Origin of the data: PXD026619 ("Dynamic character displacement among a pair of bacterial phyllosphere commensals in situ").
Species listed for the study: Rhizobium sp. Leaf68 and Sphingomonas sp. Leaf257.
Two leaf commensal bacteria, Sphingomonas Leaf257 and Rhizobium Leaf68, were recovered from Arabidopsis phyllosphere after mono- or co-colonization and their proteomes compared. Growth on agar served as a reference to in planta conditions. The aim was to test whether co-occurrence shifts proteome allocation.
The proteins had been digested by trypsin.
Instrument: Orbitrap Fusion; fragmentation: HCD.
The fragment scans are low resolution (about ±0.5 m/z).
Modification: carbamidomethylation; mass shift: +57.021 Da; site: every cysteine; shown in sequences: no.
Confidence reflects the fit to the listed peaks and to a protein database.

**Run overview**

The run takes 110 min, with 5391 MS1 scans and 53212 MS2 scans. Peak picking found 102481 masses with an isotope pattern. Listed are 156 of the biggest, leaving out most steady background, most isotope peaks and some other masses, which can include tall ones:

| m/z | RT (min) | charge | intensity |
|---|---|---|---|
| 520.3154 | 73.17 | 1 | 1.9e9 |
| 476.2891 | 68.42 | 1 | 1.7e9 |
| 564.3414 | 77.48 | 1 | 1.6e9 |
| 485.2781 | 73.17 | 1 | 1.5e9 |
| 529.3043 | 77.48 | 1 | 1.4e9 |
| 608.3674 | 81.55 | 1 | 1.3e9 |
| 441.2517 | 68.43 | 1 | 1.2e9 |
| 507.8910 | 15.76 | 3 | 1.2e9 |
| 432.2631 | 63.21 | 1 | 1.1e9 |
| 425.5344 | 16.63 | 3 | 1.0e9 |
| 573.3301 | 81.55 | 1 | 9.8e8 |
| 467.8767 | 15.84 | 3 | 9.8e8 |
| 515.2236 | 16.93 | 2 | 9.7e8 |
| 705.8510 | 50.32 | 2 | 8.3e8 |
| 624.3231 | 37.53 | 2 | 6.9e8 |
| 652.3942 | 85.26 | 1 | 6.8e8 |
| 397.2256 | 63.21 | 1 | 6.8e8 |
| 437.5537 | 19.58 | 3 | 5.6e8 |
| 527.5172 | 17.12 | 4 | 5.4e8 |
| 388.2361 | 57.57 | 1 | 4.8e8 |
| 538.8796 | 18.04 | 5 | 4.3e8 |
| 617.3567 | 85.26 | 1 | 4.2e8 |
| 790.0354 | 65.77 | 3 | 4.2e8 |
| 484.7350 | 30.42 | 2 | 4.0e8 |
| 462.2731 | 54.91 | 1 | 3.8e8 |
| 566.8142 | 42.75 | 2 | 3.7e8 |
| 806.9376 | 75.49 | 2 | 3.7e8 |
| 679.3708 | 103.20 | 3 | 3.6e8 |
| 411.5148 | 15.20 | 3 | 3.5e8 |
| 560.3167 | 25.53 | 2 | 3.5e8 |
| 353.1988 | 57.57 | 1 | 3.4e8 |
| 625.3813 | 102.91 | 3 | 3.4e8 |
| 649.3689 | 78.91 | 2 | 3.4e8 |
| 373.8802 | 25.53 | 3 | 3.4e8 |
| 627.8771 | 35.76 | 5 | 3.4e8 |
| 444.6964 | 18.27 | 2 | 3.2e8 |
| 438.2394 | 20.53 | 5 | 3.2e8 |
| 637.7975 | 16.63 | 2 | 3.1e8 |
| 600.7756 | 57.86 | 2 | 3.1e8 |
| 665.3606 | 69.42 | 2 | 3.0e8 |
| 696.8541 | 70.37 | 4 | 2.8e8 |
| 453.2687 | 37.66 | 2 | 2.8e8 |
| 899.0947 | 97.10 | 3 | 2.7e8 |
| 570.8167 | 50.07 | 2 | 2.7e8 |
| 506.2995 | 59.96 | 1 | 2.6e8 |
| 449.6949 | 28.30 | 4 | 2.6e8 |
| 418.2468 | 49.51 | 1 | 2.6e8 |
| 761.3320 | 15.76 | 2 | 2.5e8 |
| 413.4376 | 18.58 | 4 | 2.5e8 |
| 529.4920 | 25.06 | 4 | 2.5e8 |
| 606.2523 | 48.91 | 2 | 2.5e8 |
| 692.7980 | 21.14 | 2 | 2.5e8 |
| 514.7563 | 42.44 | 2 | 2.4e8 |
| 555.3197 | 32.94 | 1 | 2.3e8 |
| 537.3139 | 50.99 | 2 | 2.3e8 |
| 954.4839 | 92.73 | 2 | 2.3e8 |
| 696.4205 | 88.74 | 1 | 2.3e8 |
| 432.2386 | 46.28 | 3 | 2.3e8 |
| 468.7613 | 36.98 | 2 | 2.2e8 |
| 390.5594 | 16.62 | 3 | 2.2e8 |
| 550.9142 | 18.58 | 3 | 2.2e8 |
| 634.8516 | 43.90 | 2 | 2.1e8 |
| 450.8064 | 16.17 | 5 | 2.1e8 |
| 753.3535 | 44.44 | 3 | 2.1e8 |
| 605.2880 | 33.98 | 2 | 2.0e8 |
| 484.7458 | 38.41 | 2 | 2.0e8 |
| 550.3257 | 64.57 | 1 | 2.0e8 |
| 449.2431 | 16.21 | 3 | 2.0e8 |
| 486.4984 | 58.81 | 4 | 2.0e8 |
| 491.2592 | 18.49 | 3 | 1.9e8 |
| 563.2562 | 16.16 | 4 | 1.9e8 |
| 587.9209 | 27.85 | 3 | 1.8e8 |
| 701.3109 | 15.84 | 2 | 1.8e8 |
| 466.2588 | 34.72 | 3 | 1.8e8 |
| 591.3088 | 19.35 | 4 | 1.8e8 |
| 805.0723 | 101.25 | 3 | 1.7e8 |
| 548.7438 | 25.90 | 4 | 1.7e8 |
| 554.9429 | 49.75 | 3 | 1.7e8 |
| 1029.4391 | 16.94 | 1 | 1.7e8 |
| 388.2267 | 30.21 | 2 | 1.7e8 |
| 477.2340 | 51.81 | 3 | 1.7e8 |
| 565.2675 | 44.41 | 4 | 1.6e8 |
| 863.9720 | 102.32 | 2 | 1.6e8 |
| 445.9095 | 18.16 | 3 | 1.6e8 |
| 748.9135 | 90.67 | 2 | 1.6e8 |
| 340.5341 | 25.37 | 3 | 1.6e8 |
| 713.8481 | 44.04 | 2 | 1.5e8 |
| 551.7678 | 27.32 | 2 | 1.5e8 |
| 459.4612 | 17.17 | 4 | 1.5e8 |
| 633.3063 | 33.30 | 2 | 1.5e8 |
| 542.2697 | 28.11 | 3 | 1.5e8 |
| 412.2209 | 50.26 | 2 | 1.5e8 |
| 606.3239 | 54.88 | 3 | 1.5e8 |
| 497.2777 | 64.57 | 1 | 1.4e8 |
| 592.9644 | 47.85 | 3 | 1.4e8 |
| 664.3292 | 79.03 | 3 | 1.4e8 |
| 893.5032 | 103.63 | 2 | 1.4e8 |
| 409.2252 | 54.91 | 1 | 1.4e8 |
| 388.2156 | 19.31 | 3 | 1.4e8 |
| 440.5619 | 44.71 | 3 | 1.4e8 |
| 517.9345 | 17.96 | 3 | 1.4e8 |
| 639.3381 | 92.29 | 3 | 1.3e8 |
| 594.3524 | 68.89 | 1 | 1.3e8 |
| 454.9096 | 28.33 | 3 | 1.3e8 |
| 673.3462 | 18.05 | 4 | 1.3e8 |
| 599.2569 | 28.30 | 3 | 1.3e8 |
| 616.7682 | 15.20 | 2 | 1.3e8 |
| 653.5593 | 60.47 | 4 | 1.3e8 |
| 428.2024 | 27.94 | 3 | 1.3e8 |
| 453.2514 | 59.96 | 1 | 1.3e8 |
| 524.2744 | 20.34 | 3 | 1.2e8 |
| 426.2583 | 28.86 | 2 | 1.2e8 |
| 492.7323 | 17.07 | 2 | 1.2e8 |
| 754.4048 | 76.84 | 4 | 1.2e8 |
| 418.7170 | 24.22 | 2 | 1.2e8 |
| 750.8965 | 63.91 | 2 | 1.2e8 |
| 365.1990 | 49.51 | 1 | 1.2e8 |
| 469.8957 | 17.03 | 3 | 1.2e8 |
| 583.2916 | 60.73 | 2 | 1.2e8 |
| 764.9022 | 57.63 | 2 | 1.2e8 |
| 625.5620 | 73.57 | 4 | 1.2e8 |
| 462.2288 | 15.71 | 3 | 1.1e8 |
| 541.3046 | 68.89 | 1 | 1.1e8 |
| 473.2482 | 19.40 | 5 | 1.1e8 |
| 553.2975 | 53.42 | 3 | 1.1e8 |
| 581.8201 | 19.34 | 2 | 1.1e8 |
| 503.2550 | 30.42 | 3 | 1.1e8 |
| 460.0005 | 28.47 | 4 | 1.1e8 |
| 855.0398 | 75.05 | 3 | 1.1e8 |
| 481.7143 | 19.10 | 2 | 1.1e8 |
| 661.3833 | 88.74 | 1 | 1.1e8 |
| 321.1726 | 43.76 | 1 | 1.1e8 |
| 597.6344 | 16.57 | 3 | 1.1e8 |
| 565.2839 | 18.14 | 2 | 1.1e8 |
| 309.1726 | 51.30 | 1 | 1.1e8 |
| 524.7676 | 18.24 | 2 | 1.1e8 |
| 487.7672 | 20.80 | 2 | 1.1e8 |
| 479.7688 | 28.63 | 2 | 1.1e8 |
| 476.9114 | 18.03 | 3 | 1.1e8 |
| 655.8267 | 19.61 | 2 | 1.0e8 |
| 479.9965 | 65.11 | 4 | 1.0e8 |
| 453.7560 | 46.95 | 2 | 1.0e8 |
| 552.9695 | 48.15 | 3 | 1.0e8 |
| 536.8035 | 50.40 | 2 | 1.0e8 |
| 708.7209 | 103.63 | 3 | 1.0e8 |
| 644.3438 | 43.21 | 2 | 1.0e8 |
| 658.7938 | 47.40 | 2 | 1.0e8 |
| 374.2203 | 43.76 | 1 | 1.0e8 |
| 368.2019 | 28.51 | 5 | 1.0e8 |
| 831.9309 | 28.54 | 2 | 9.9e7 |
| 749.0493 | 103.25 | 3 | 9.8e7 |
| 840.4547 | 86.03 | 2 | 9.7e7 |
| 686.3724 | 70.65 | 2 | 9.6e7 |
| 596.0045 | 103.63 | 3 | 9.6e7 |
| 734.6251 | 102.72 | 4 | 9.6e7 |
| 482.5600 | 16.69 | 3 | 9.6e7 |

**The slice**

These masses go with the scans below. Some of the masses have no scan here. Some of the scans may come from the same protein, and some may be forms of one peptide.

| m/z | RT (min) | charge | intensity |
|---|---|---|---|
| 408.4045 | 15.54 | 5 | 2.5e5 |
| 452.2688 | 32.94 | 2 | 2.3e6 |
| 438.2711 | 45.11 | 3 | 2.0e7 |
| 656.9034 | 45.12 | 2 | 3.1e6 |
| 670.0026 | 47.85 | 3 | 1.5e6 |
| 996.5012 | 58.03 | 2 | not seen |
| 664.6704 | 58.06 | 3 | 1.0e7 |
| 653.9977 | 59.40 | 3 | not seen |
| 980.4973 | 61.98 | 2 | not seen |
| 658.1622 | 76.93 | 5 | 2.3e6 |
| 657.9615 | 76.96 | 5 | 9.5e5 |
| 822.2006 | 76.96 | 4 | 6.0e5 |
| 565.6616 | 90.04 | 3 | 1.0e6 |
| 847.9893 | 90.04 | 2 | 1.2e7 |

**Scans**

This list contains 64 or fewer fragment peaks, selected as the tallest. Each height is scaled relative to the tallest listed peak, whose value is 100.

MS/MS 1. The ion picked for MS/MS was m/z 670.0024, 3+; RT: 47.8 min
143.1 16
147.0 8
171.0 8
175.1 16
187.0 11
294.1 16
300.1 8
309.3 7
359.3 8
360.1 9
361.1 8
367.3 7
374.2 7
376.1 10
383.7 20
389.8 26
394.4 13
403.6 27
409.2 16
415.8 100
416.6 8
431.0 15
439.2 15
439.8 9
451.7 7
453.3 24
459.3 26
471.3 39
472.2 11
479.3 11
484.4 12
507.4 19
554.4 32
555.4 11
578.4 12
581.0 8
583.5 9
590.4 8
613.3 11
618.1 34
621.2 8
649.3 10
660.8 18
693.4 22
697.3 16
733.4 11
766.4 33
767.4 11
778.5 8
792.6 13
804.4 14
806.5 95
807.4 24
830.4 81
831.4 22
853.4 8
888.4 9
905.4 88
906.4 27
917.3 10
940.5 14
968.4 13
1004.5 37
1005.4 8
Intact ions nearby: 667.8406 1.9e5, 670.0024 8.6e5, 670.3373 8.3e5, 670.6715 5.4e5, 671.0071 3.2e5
Annotated peaks: 175.1: y1, 374.2: y3, 471.3: y4, 618.1: y5, 733.4: y6, 367.3: y6++, 830.4: y7, 415.8: y7++, 917.3: y8, 459.3: y8++, 1004.5: y9, 940.5: y17++, 507.4: b5, 578.4: b6, 693.4: b7, 806.5: b8, 403.6: b8++, 905.4: b9, 853.4: b17++, 376.1: b4-H2O, 581.0: b12-H2O++, 479.3: a5, 778.5: a8, 453.3: b9++ or y4-H2O, 472.2: y4 isotope, 807.4: b8 isotope, 831.4: y7 isotope, 906.4: b9 isotope, 1005.4: y9 isotope
Likeliest peptide: AGQHIADLVVSSPDM(ox)PAQR
Posterior probability: 0.99
Protein: serine-type D-Ala-D-Ala carboxypeptidase (HKX05_07025, A0A7Y7UQT7, Sphingomonas sanguinis)

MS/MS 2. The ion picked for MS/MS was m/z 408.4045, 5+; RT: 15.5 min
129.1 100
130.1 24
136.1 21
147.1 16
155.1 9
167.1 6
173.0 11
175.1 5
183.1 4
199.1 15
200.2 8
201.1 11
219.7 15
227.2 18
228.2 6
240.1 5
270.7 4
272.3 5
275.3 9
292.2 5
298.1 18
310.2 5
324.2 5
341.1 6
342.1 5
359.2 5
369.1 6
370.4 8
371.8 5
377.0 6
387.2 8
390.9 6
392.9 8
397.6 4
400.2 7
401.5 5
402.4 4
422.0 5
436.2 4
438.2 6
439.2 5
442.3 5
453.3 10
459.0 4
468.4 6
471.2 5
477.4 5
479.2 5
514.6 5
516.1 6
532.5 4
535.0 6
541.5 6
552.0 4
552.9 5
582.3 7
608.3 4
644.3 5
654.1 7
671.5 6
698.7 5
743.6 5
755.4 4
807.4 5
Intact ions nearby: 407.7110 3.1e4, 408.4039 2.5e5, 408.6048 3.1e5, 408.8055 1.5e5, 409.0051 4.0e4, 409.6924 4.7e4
Annotated peaks: nothing assigned
Likeliest peptide: unknown

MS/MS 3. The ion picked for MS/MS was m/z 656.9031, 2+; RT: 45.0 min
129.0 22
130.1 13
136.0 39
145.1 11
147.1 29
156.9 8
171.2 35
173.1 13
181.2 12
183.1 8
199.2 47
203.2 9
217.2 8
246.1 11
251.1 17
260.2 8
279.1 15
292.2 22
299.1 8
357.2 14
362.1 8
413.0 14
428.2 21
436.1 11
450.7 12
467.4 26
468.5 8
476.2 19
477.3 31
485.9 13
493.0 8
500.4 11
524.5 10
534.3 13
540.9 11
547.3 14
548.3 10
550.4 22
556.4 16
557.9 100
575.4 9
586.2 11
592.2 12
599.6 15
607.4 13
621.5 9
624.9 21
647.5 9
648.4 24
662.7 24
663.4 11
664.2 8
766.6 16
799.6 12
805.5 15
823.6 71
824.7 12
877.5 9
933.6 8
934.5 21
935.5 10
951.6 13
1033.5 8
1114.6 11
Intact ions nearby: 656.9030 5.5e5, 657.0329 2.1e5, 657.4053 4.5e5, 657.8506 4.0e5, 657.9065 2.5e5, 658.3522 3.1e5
Annotated peaks: 147.1: y1, 260.2: y2, 357.2: y3, 428.2: y4, 556.4: y5, 766.6: y7, 823.6: y8, 951.6: y9, 1114.6: y10, 557.9: y10++, 607.4: y11++, 199.2: b2, 362.1: b3, 547.3: b5, 129.0: y1-H2O, 181.2: b2-H2O, 171.2: a2, 136.0: Imm-Y, 824.7: y8 isotope
Likeliest peptide: VVYQGPIKAPIK
Posterior probability: 0.99
Protein: serine-type D-Ala-D-Ala carboxypeptidase (HKX05_07025, A0A7Y7UQT7, Sphingomonas sanguinis)

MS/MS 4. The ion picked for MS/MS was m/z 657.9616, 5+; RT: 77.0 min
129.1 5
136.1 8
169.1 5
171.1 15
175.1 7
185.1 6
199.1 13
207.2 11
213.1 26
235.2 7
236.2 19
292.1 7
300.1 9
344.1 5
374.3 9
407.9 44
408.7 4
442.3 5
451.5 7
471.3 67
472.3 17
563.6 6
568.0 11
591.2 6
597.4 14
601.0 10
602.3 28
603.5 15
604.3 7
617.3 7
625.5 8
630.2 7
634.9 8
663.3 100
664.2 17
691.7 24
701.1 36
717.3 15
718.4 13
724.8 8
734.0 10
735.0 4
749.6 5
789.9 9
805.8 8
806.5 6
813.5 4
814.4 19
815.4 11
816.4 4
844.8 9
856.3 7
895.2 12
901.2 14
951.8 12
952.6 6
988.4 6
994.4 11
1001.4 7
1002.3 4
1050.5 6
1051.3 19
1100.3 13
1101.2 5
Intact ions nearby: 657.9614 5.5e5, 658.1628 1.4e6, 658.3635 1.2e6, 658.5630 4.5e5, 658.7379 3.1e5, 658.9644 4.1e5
Relative to scan 1, the neutral mass is about 1277.79 Da heavier. The peaks in common include scan 1's y1, y3 and y4.
Annotated peaks: 175.1: y1, 374.3: y3, 471.3: y4, 236.2: y4++, 602.3: y5, 717.3: y6, 814.4: y7, 407.9: y7++, 988.4: y9, 199.1: b2, 844.8: b16++, 901.2: b17++, 994.4: b19++, 663.3: b19+++, 1050.5: b20++, 701.1: b20+++, 1100.3: b21++, 734.0: b21+++, 171.1: a2, 136.1: Imm-Y, 603.5: y5 isotope, 815.4: y7 isotope
Likeliest peptide: VVYQGPIKAPIKAGQHIADLVVSSPDMPAQR
Posterior probability: 0.99
Protein: serine-type D-Ala-D-Ala carboxypeptidase (HKX05_07025, A0A7Y7UQT7, Sphingomonas sanguinis)

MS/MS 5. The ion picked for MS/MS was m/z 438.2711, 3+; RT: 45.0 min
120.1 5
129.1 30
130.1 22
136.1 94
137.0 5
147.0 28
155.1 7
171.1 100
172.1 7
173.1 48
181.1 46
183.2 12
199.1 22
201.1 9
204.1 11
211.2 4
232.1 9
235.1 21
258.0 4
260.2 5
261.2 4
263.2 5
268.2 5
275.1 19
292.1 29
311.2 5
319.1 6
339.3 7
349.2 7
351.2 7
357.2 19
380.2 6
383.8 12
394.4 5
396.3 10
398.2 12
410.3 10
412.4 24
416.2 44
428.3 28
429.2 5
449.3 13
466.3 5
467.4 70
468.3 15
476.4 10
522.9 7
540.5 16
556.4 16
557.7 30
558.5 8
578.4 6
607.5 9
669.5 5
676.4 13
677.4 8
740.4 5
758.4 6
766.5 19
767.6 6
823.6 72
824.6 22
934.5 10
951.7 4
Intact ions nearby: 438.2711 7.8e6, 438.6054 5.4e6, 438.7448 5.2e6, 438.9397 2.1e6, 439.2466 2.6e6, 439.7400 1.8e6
The same neutral mass as scan 3, in a different charge state and at about the same time. Shared peaks include scan 3's y3, y4, y5, y7, y8, y9, y10++ and y11++.
Annotated peaks: 147.0: y1, 260.2: y2, 357.2: y3, 428.3: y4, 556.4: y5, 669.5: y6, 766.5: y7, 383.8: y7++, 823.6: y8, 412.4: y8++, 951.7: y9, 476.4: y9++, 557.7: y10++, 607.5: y11++, 199.1: b2, 129.1: y1-H2O, 339.3: y3-H2O, 410.3: y4-H2O, 934.5: y9-NH3, 181.1: b2-H2O, 740.4: b7-NH3, 171.1: a2, 136.1: Imm-Y, 429.2: y4 isotope, 767.6: y7 isotope, 824.6: y8 isotope
Likeliest peptide: VVYQGPIKAPIK
Posterior probability: 0.99
Protein: serine-type D-Ala-D-Ala carboxypeptidase (HKX05_07025, A0A7Y7UQT7, Sphingomonas sanguinis)

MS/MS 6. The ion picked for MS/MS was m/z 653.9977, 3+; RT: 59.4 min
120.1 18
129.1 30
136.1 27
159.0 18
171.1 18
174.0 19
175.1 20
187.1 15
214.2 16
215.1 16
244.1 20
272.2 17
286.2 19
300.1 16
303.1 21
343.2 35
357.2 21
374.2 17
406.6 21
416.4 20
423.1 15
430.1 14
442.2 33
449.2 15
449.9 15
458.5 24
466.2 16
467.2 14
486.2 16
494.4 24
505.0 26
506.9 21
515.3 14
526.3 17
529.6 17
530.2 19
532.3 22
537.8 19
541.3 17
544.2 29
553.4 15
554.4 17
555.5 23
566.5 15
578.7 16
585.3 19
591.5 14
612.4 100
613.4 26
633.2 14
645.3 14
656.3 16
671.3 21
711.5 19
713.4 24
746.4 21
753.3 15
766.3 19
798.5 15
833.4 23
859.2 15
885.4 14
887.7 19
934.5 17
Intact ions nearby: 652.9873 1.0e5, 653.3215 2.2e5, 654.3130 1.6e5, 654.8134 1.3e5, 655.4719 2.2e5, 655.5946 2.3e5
Annotated peaks: 175.1: y1, 272.2: y2, 343.2: y3, 442.2: y4, 555.5: y5, 612.4: y6, 711.5: y7, 798.5: y8, 530.2: y11++, 171.1: b2, 286.2: b3, 357.2: b4, 486.2: b5, 585.3: b6, 713.4: b7, 613.4: y6 isotope
Likeliest peptide: VADAEVQMGSSSSVGLVAPR
Posterior probability: 0.99
Protein: serine-type D-Ala-D-Ala carboxypeptidase (HKX05_07025, A0A7Y7UQT7, Sphingomonas sanguinis)

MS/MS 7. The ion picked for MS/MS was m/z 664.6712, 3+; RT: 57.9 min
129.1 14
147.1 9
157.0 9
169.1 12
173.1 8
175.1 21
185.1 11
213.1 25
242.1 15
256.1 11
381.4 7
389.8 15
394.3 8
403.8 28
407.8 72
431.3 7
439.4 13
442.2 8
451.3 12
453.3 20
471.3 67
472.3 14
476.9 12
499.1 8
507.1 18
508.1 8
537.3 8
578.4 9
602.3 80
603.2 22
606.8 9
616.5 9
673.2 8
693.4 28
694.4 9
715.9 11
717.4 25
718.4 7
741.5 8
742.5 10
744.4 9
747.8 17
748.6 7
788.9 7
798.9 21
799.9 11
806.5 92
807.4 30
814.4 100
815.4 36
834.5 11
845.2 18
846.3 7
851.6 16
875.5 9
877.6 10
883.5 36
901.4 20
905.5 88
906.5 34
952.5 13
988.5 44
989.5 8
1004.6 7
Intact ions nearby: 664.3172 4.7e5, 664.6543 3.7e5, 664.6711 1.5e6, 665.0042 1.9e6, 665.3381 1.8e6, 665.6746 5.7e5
Relative to scan 1, the neutral mass is about 15.99 Da lighter. Shared peaks include scan 1's b5, b6, b7, b8, b8++, b9, y1 and y4. Shifted by that mass, divided by the ion's charge: that scan's y5 to 602.3, y6 to 717.4, y7 to 814.4, y7++ to 407.8, y8 to 901.4.
Annotated peaks: 175.1: y1, 471.3: y4, 602.3: y5, 717.4: y6, 814.4: y7, 407.8: y7++, 901.4: y8, 451.3: y8++, 988.5: y9, 129.1: b2, 394.3: b4, 507.1: b5, 578.4: b6, 693.4: b7, 806.5: b8, 403.8: b8++, 905.5: b9, 1004.6: b10, 537.3: b11-H2O++, 453.3: b9++ or y4-H2O, 472.3: y4 isotope, 508.1: b5 isotope, 603.2: y5 isotope, 694.4: b7 isotope, 718.4: y6 isotope, 807.4: b8 isotope, 815.4: y7 isotope, 906.5: b9 isotope, 989.5: y9 isotope
Likeliest peptide: AGQHIADLVVSSPDMPAQR
Posterior probability: 0.99
Protein: serine-type D-Ala-D-Ala carboxypeptidase (HKX05_07025, A0A7Y7UQT7, Sphingomonas sanguinis)

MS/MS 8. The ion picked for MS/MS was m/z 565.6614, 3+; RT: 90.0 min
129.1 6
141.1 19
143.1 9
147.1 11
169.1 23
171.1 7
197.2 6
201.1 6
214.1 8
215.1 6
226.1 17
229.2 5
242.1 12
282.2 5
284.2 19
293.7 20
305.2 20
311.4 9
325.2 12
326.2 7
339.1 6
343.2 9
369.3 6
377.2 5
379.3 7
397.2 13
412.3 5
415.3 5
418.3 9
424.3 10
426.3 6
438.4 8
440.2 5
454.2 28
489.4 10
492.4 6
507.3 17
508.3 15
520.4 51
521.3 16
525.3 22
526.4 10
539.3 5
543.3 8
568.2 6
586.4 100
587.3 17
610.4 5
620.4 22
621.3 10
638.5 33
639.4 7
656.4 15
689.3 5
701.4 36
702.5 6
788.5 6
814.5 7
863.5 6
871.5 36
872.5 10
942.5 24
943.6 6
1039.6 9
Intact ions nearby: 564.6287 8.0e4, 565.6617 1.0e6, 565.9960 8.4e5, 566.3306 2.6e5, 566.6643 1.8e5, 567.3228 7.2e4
Annotated peaks: 147.1: y1, 305.2: y3, 418.3: y4, 489.4: y5, 586.4: y6, 293.7: y6++, 701.4: y7, 814.5: y8, 871.5: y9, 942.5: y10, 1039.6: y11, 520.4: y11++, 242.1: b2, 343.2: b3, 543.3: b5, 656.4: b6, 129.1: y1-H2O, 201.1: y2-NH3, 325.2: b3-H2O, 424.3: b4-H2O, 525.3: b5-H2O, 638.5: b6-H2O, 214.1: a2, 526.4: b5-H2O isotope, 587.3: y6 isotope, 702.5: y7 isotope, 872.5: y9 isotope, 943.6: y10 isotope
Likeliest peptide: QLTVTLPAGLDPAISAK
Posterior probability: 0.99
Protein: serine-type D-Ala-D-Ala carboxypeptidase (HKX05_07025, A0A7Y7UQT7, Sphingomonas sanguinis)

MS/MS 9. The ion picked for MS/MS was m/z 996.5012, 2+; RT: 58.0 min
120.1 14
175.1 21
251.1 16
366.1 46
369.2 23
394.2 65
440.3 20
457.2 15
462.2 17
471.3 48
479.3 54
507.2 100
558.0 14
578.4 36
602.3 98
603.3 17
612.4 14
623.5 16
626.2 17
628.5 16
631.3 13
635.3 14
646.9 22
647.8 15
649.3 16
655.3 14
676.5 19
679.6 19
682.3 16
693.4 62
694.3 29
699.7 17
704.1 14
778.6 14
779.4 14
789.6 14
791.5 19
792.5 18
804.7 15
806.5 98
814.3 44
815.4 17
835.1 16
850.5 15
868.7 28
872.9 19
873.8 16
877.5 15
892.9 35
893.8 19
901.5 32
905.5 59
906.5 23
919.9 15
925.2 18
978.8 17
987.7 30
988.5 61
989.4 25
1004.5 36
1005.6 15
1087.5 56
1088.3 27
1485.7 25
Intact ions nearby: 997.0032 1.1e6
The same neutral mass as scan 7, in a different charge state and at about the same time. The peaks in common include that scan's b9, b10, y1, y4, y5, y7, y8 and y9.
Annotated peaks: 175.1: y1, 471.3: y4, 602.3: y5, 814.3: y7, 901.5: y8, 988.5: y9, 1087.5: y10, 1485.7: y14, 868.7: y16++, 394.2: b4, 507.2: b5, 578.4: b6, 693.4: b7, 806.5: b8, 905.5: b9, 1004.5: b10, 676.5: b7-NH3, 479.3: a5, 877.5: a9, 987.7: precursor-H2O++, 603.3: y5 isotope, 694.3: b7 isotope, 815.4: y7 isotope, 906.5: b9 isotope, 989.4: y9 isotope, 1005.6: b10 isotope, 1088.3: y10 isotope
Likeliest peptide: AGQHIADLVVSSPDMPAQR
Posterior probability: 0.99
Protein: serine-type D-Ala-D-Ala carboxypeptidase (HKX05_07025, A0A7Y7UQT7, Sphingomonas sanguinis)

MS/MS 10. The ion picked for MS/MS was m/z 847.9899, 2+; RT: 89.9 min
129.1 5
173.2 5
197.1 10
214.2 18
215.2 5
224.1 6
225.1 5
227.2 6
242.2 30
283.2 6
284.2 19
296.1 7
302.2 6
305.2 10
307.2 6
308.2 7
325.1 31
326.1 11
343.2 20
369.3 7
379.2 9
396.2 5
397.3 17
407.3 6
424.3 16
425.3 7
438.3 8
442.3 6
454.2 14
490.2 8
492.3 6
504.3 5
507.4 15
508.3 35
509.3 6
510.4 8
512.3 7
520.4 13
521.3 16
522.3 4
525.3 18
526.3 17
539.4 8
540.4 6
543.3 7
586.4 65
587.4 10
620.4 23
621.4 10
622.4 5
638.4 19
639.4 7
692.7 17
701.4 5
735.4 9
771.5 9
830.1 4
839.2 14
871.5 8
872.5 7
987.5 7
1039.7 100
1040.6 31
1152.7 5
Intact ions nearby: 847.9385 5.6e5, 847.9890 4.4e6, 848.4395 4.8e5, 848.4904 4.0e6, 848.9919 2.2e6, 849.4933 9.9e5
The same neutral mass as scan 8, at another charge and at about the same time. The peaks in common include scan 8's b3, b5, y3, y6, y7, y9, y11 and y11++.
Annotated peaks: 305.2: y3, 586.4: y6, 701.4: y7, 871.5: y9, 1039.7: y11, 520.4: y11++, 1152.7: y12, 242.2: b2, 343.2: b3, 442.3: b4, 543.3: b5, 129.1: y1-H2O, 224.1: b2-H2O, 325.1: b3-H2O, 424.3: b4-H2O, 525.3: b5-H2O, 638.4: b6-H2O, 735.4: b7-H2O, 214.2: a2, 839.2: precursor-H2O++, 587.4: y6 isotope, 1040.6: y11 isotope
Likeliest peptide: QLTVTLPAGLDPAISAK
Posterior probability: 0.99
Protein: serine-type D-Ala-D-Ala carboxypeptidase (HKX05_07025, A0A7Y7UQT7, Sphingomonas sanguinis)

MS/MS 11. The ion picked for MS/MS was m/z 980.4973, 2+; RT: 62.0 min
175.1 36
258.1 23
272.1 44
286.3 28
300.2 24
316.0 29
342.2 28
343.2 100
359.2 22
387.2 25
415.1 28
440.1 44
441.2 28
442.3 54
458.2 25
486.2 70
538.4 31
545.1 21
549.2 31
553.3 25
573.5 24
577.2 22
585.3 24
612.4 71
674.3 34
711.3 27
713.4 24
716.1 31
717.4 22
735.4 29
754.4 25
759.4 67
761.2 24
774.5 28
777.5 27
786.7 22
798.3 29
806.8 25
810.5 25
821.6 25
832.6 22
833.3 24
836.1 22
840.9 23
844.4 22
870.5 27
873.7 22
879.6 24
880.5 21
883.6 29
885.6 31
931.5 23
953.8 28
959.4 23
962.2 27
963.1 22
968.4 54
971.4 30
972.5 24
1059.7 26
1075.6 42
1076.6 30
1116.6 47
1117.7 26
The same neutral mass as scan 6, in a different charge state, but 3 min later. The peaks in common include scan 6's b5, b6, b7, y1, y2, y3, y4 and y6.
Annotated peaks: 175.1: y1, 272.1: y2, 343.2: y3, 442.3: y4, 612.4: y6, 885.6: y9, 1059.7: y11, 1116.6: y12, 286.3: b3, 486.2: b5, 585.3: b6, 713.4: b7, 844.4: b8, 1075.6: b11, 258.1: a3, 458.2: a5, 1076.6: b11 isotope, 1117.7: y12 isotope
Likeliest peptide: VADAEVQMGSSSSVGLVAPR
Posterior probability: 0.99
Protein: serine-type D-Ala-D-Ala carboxypeptidase (HKX05_07025, A0A7Y7UQT7, Sphingomonas sanguinis)

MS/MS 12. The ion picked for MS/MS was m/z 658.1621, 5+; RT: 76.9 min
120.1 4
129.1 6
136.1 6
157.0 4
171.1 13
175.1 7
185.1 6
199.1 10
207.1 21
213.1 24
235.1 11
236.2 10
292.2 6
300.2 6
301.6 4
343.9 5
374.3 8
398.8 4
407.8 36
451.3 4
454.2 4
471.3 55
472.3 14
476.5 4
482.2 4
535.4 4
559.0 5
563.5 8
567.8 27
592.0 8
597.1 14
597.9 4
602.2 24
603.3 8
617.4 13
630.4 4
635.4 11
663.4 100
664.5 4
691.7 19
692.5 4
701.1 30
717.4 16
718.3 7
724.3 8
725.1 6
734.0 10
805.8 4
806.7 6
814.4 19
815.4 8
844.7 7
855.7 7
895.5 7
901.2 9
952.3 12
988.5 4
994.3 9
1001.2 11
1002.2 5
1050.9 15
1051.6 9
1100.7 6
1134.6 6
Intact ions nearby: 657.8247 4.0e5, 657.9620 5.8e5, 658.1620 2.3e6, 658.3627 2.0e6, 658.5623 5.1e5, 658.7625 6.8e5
Annotated peaks: 175.1: y1, 374.3: y3, 471.3: y4, 602.2: y5, 301.6: y5++, 717.4: y6, 814.4: y7, 407.8: y7++, 451.3: y8++, 988.5: y9, 199.1: b2, 844.7: b16++, 563.5: b16+++, 901.2: b17++, 994.3: b19++, 663.4: b19+++, 1050.9: b20++, 701.1: b20+++, 734.0: b21+++, 157.0: y1-H2O, 454.2: y4-NH3, 171.1: a2, 136.1: Imm-Y, 472.3: y4 isotope, 603.3: y5 isotope, 718.3: y6 isotope, 815.4: y7 isotope
Likeliest peptide: VVYQGPIKAPIKAGQHIADLVVSSPDMPAQR selected as M+1
Posterior probability: 0.90
Protein: serine-type D-Ala-D-Ala carboxypeptidase (HKX05_07025, A0A7Y7UQT7, Sphingomonas sanguinis)

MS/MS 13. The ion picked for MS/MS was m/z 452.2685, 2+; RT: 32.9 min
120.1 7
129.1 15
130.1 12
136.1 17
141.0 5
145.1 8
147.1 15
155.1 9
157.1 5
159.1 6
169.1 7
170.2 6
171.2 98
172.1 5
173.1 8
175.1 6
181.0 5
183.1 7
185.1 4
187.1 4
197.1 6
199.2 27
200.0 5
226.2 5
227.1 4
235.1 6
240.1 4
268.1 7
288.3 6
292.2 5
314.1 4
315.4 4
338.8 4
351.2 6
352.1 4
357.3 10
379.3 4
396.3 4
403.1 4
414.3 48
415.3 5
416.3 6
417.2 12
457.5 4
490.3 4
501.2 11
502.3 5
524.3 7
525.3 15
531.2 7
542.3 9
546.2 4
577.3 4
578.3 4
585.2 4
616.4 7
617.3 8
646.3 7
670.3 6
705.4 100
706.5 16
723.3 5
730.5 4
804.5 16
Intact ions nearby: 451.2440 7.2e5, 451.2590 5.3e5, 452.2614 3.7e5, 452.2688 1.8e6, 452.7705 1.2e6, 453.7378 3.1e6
Relative to scan 5, this peptide measures about 409.27 Da lighter. Shared peaks include scan 5's b2, y1 and y3. Shifted by that mass: scan 5's y8 to 414.3 (y4 here), y9 to 542.3 (y5 here).
Annotated peaks: 147.1: y1, 357.3: y3, 414.3: y4, 542.3: y5, 705.4: y6, 804.5: y7, 199.2: b2, 490.3: b4, 129.1: y1-H2O, 396.3: y4-H2O, 524.3: y5-H2O, 525.3: y5-NH3, 171.2: a2, 136.1: Imm-Y, 415.3: y4 isotope, 706.5: y6 isotope
Likeliest peptide: VVYQGPIK
Posterior probability: 0.95
Protein: serine-type D-Ala-D-Ala carboxypeptidase (HKX05_07025, A0A7Y7UQT7, Sphingomonas sanguinis)

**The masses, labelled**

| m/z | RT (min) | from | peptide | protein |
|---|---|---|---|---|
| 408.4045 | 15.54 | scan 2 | unknown | - |
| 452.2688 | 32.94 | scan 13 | VVYQGPIK | serine-type D-Ala-D-Ala carboxypeptidase (A0A7Y7UQT7) |
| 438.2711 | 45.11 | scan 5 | VVYQGPIKAPIK | serine-type D-Ala-D-Ala carboxypeptidase (A0A7Y7UQT7) |
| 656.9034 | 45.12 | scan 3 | VVYQGPIKAPIK | serine-type D-Ala-D-Ala carboxypeptidase (A0A7Y7UQT7) |
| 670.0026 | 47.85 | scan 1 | AGQHIADLVVSSPDM(ox)PAQR | serine-type D-Ala-D-Ala carboxypeptidase (A0A7Y7UQT7) |
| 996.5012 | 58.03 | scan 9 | AGQHIADLVVSSPDMPAQR | serine-type D-Ala-D-Ala carboxypeptidase (A0A7Y7UQT7) |
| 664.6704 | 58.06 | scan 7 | AGQHIADLVVSSPDMPAQR | serine-type D-Ala-D-Ala carboxypeptidase (A0A7Y7UQT7) |
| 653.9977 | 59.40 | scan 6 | VADAEVQMGSSSSVGLVAPR | serine-type D-Ala-D-Ala carboxypeptidase (A0A7Y7UQT7) |
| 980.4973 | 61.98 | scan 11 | VADAEVQMGSSSSVGLVAPR | serine-type D-Ala-D-Ala carboxypeptidase (A0A7Y7UQT7) |
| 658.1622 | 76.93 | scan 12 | VVYQGPIKAPIKAGQHIADLVVSSPDMPAQR selected as M+1 | serine-type D-Ala-D-Ala carboxypeptidase (A0A7Y7UQT7) |
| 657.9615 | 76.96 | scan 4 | VVYQGPIKAPIKAGQHIADLVVSSPDMPAQR | serine-type D-Ala-D-Ala carboxypeptidase (A0A7Y7UQT7) |
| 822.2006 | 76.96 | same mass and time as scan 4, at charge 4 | VVYQGPIKAPIKAGQHIADLVVSSPDMPAQR | serine-type D-Ala-D-Ala carboxypeptidase (A0A7Y7UQT7) |
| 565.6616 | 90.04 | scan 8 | QLTVTLPAGLDPAISAK | serine-type D-Ala-D-Ala carboxypeptidase (A0A7Y7UQT7) |
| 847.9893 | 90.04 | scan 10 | QLTVTLPAGLDPAISAK | serine-type D-Ala-D-Ala carboxypeptidase (A0A7Y7UQT7) |

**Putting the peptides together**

- Scans 1, 3, 4, 5, 6, 7, 8, 9, 10, 11, 12 and 13: 6 peptides of serine-type D-Ala-D-Ala carboxypeptidase (HKX05_07025, A0A7Y7UQT7, Sphingomonas sanguinis). These scans cover residues 296-363 of its 390 residues.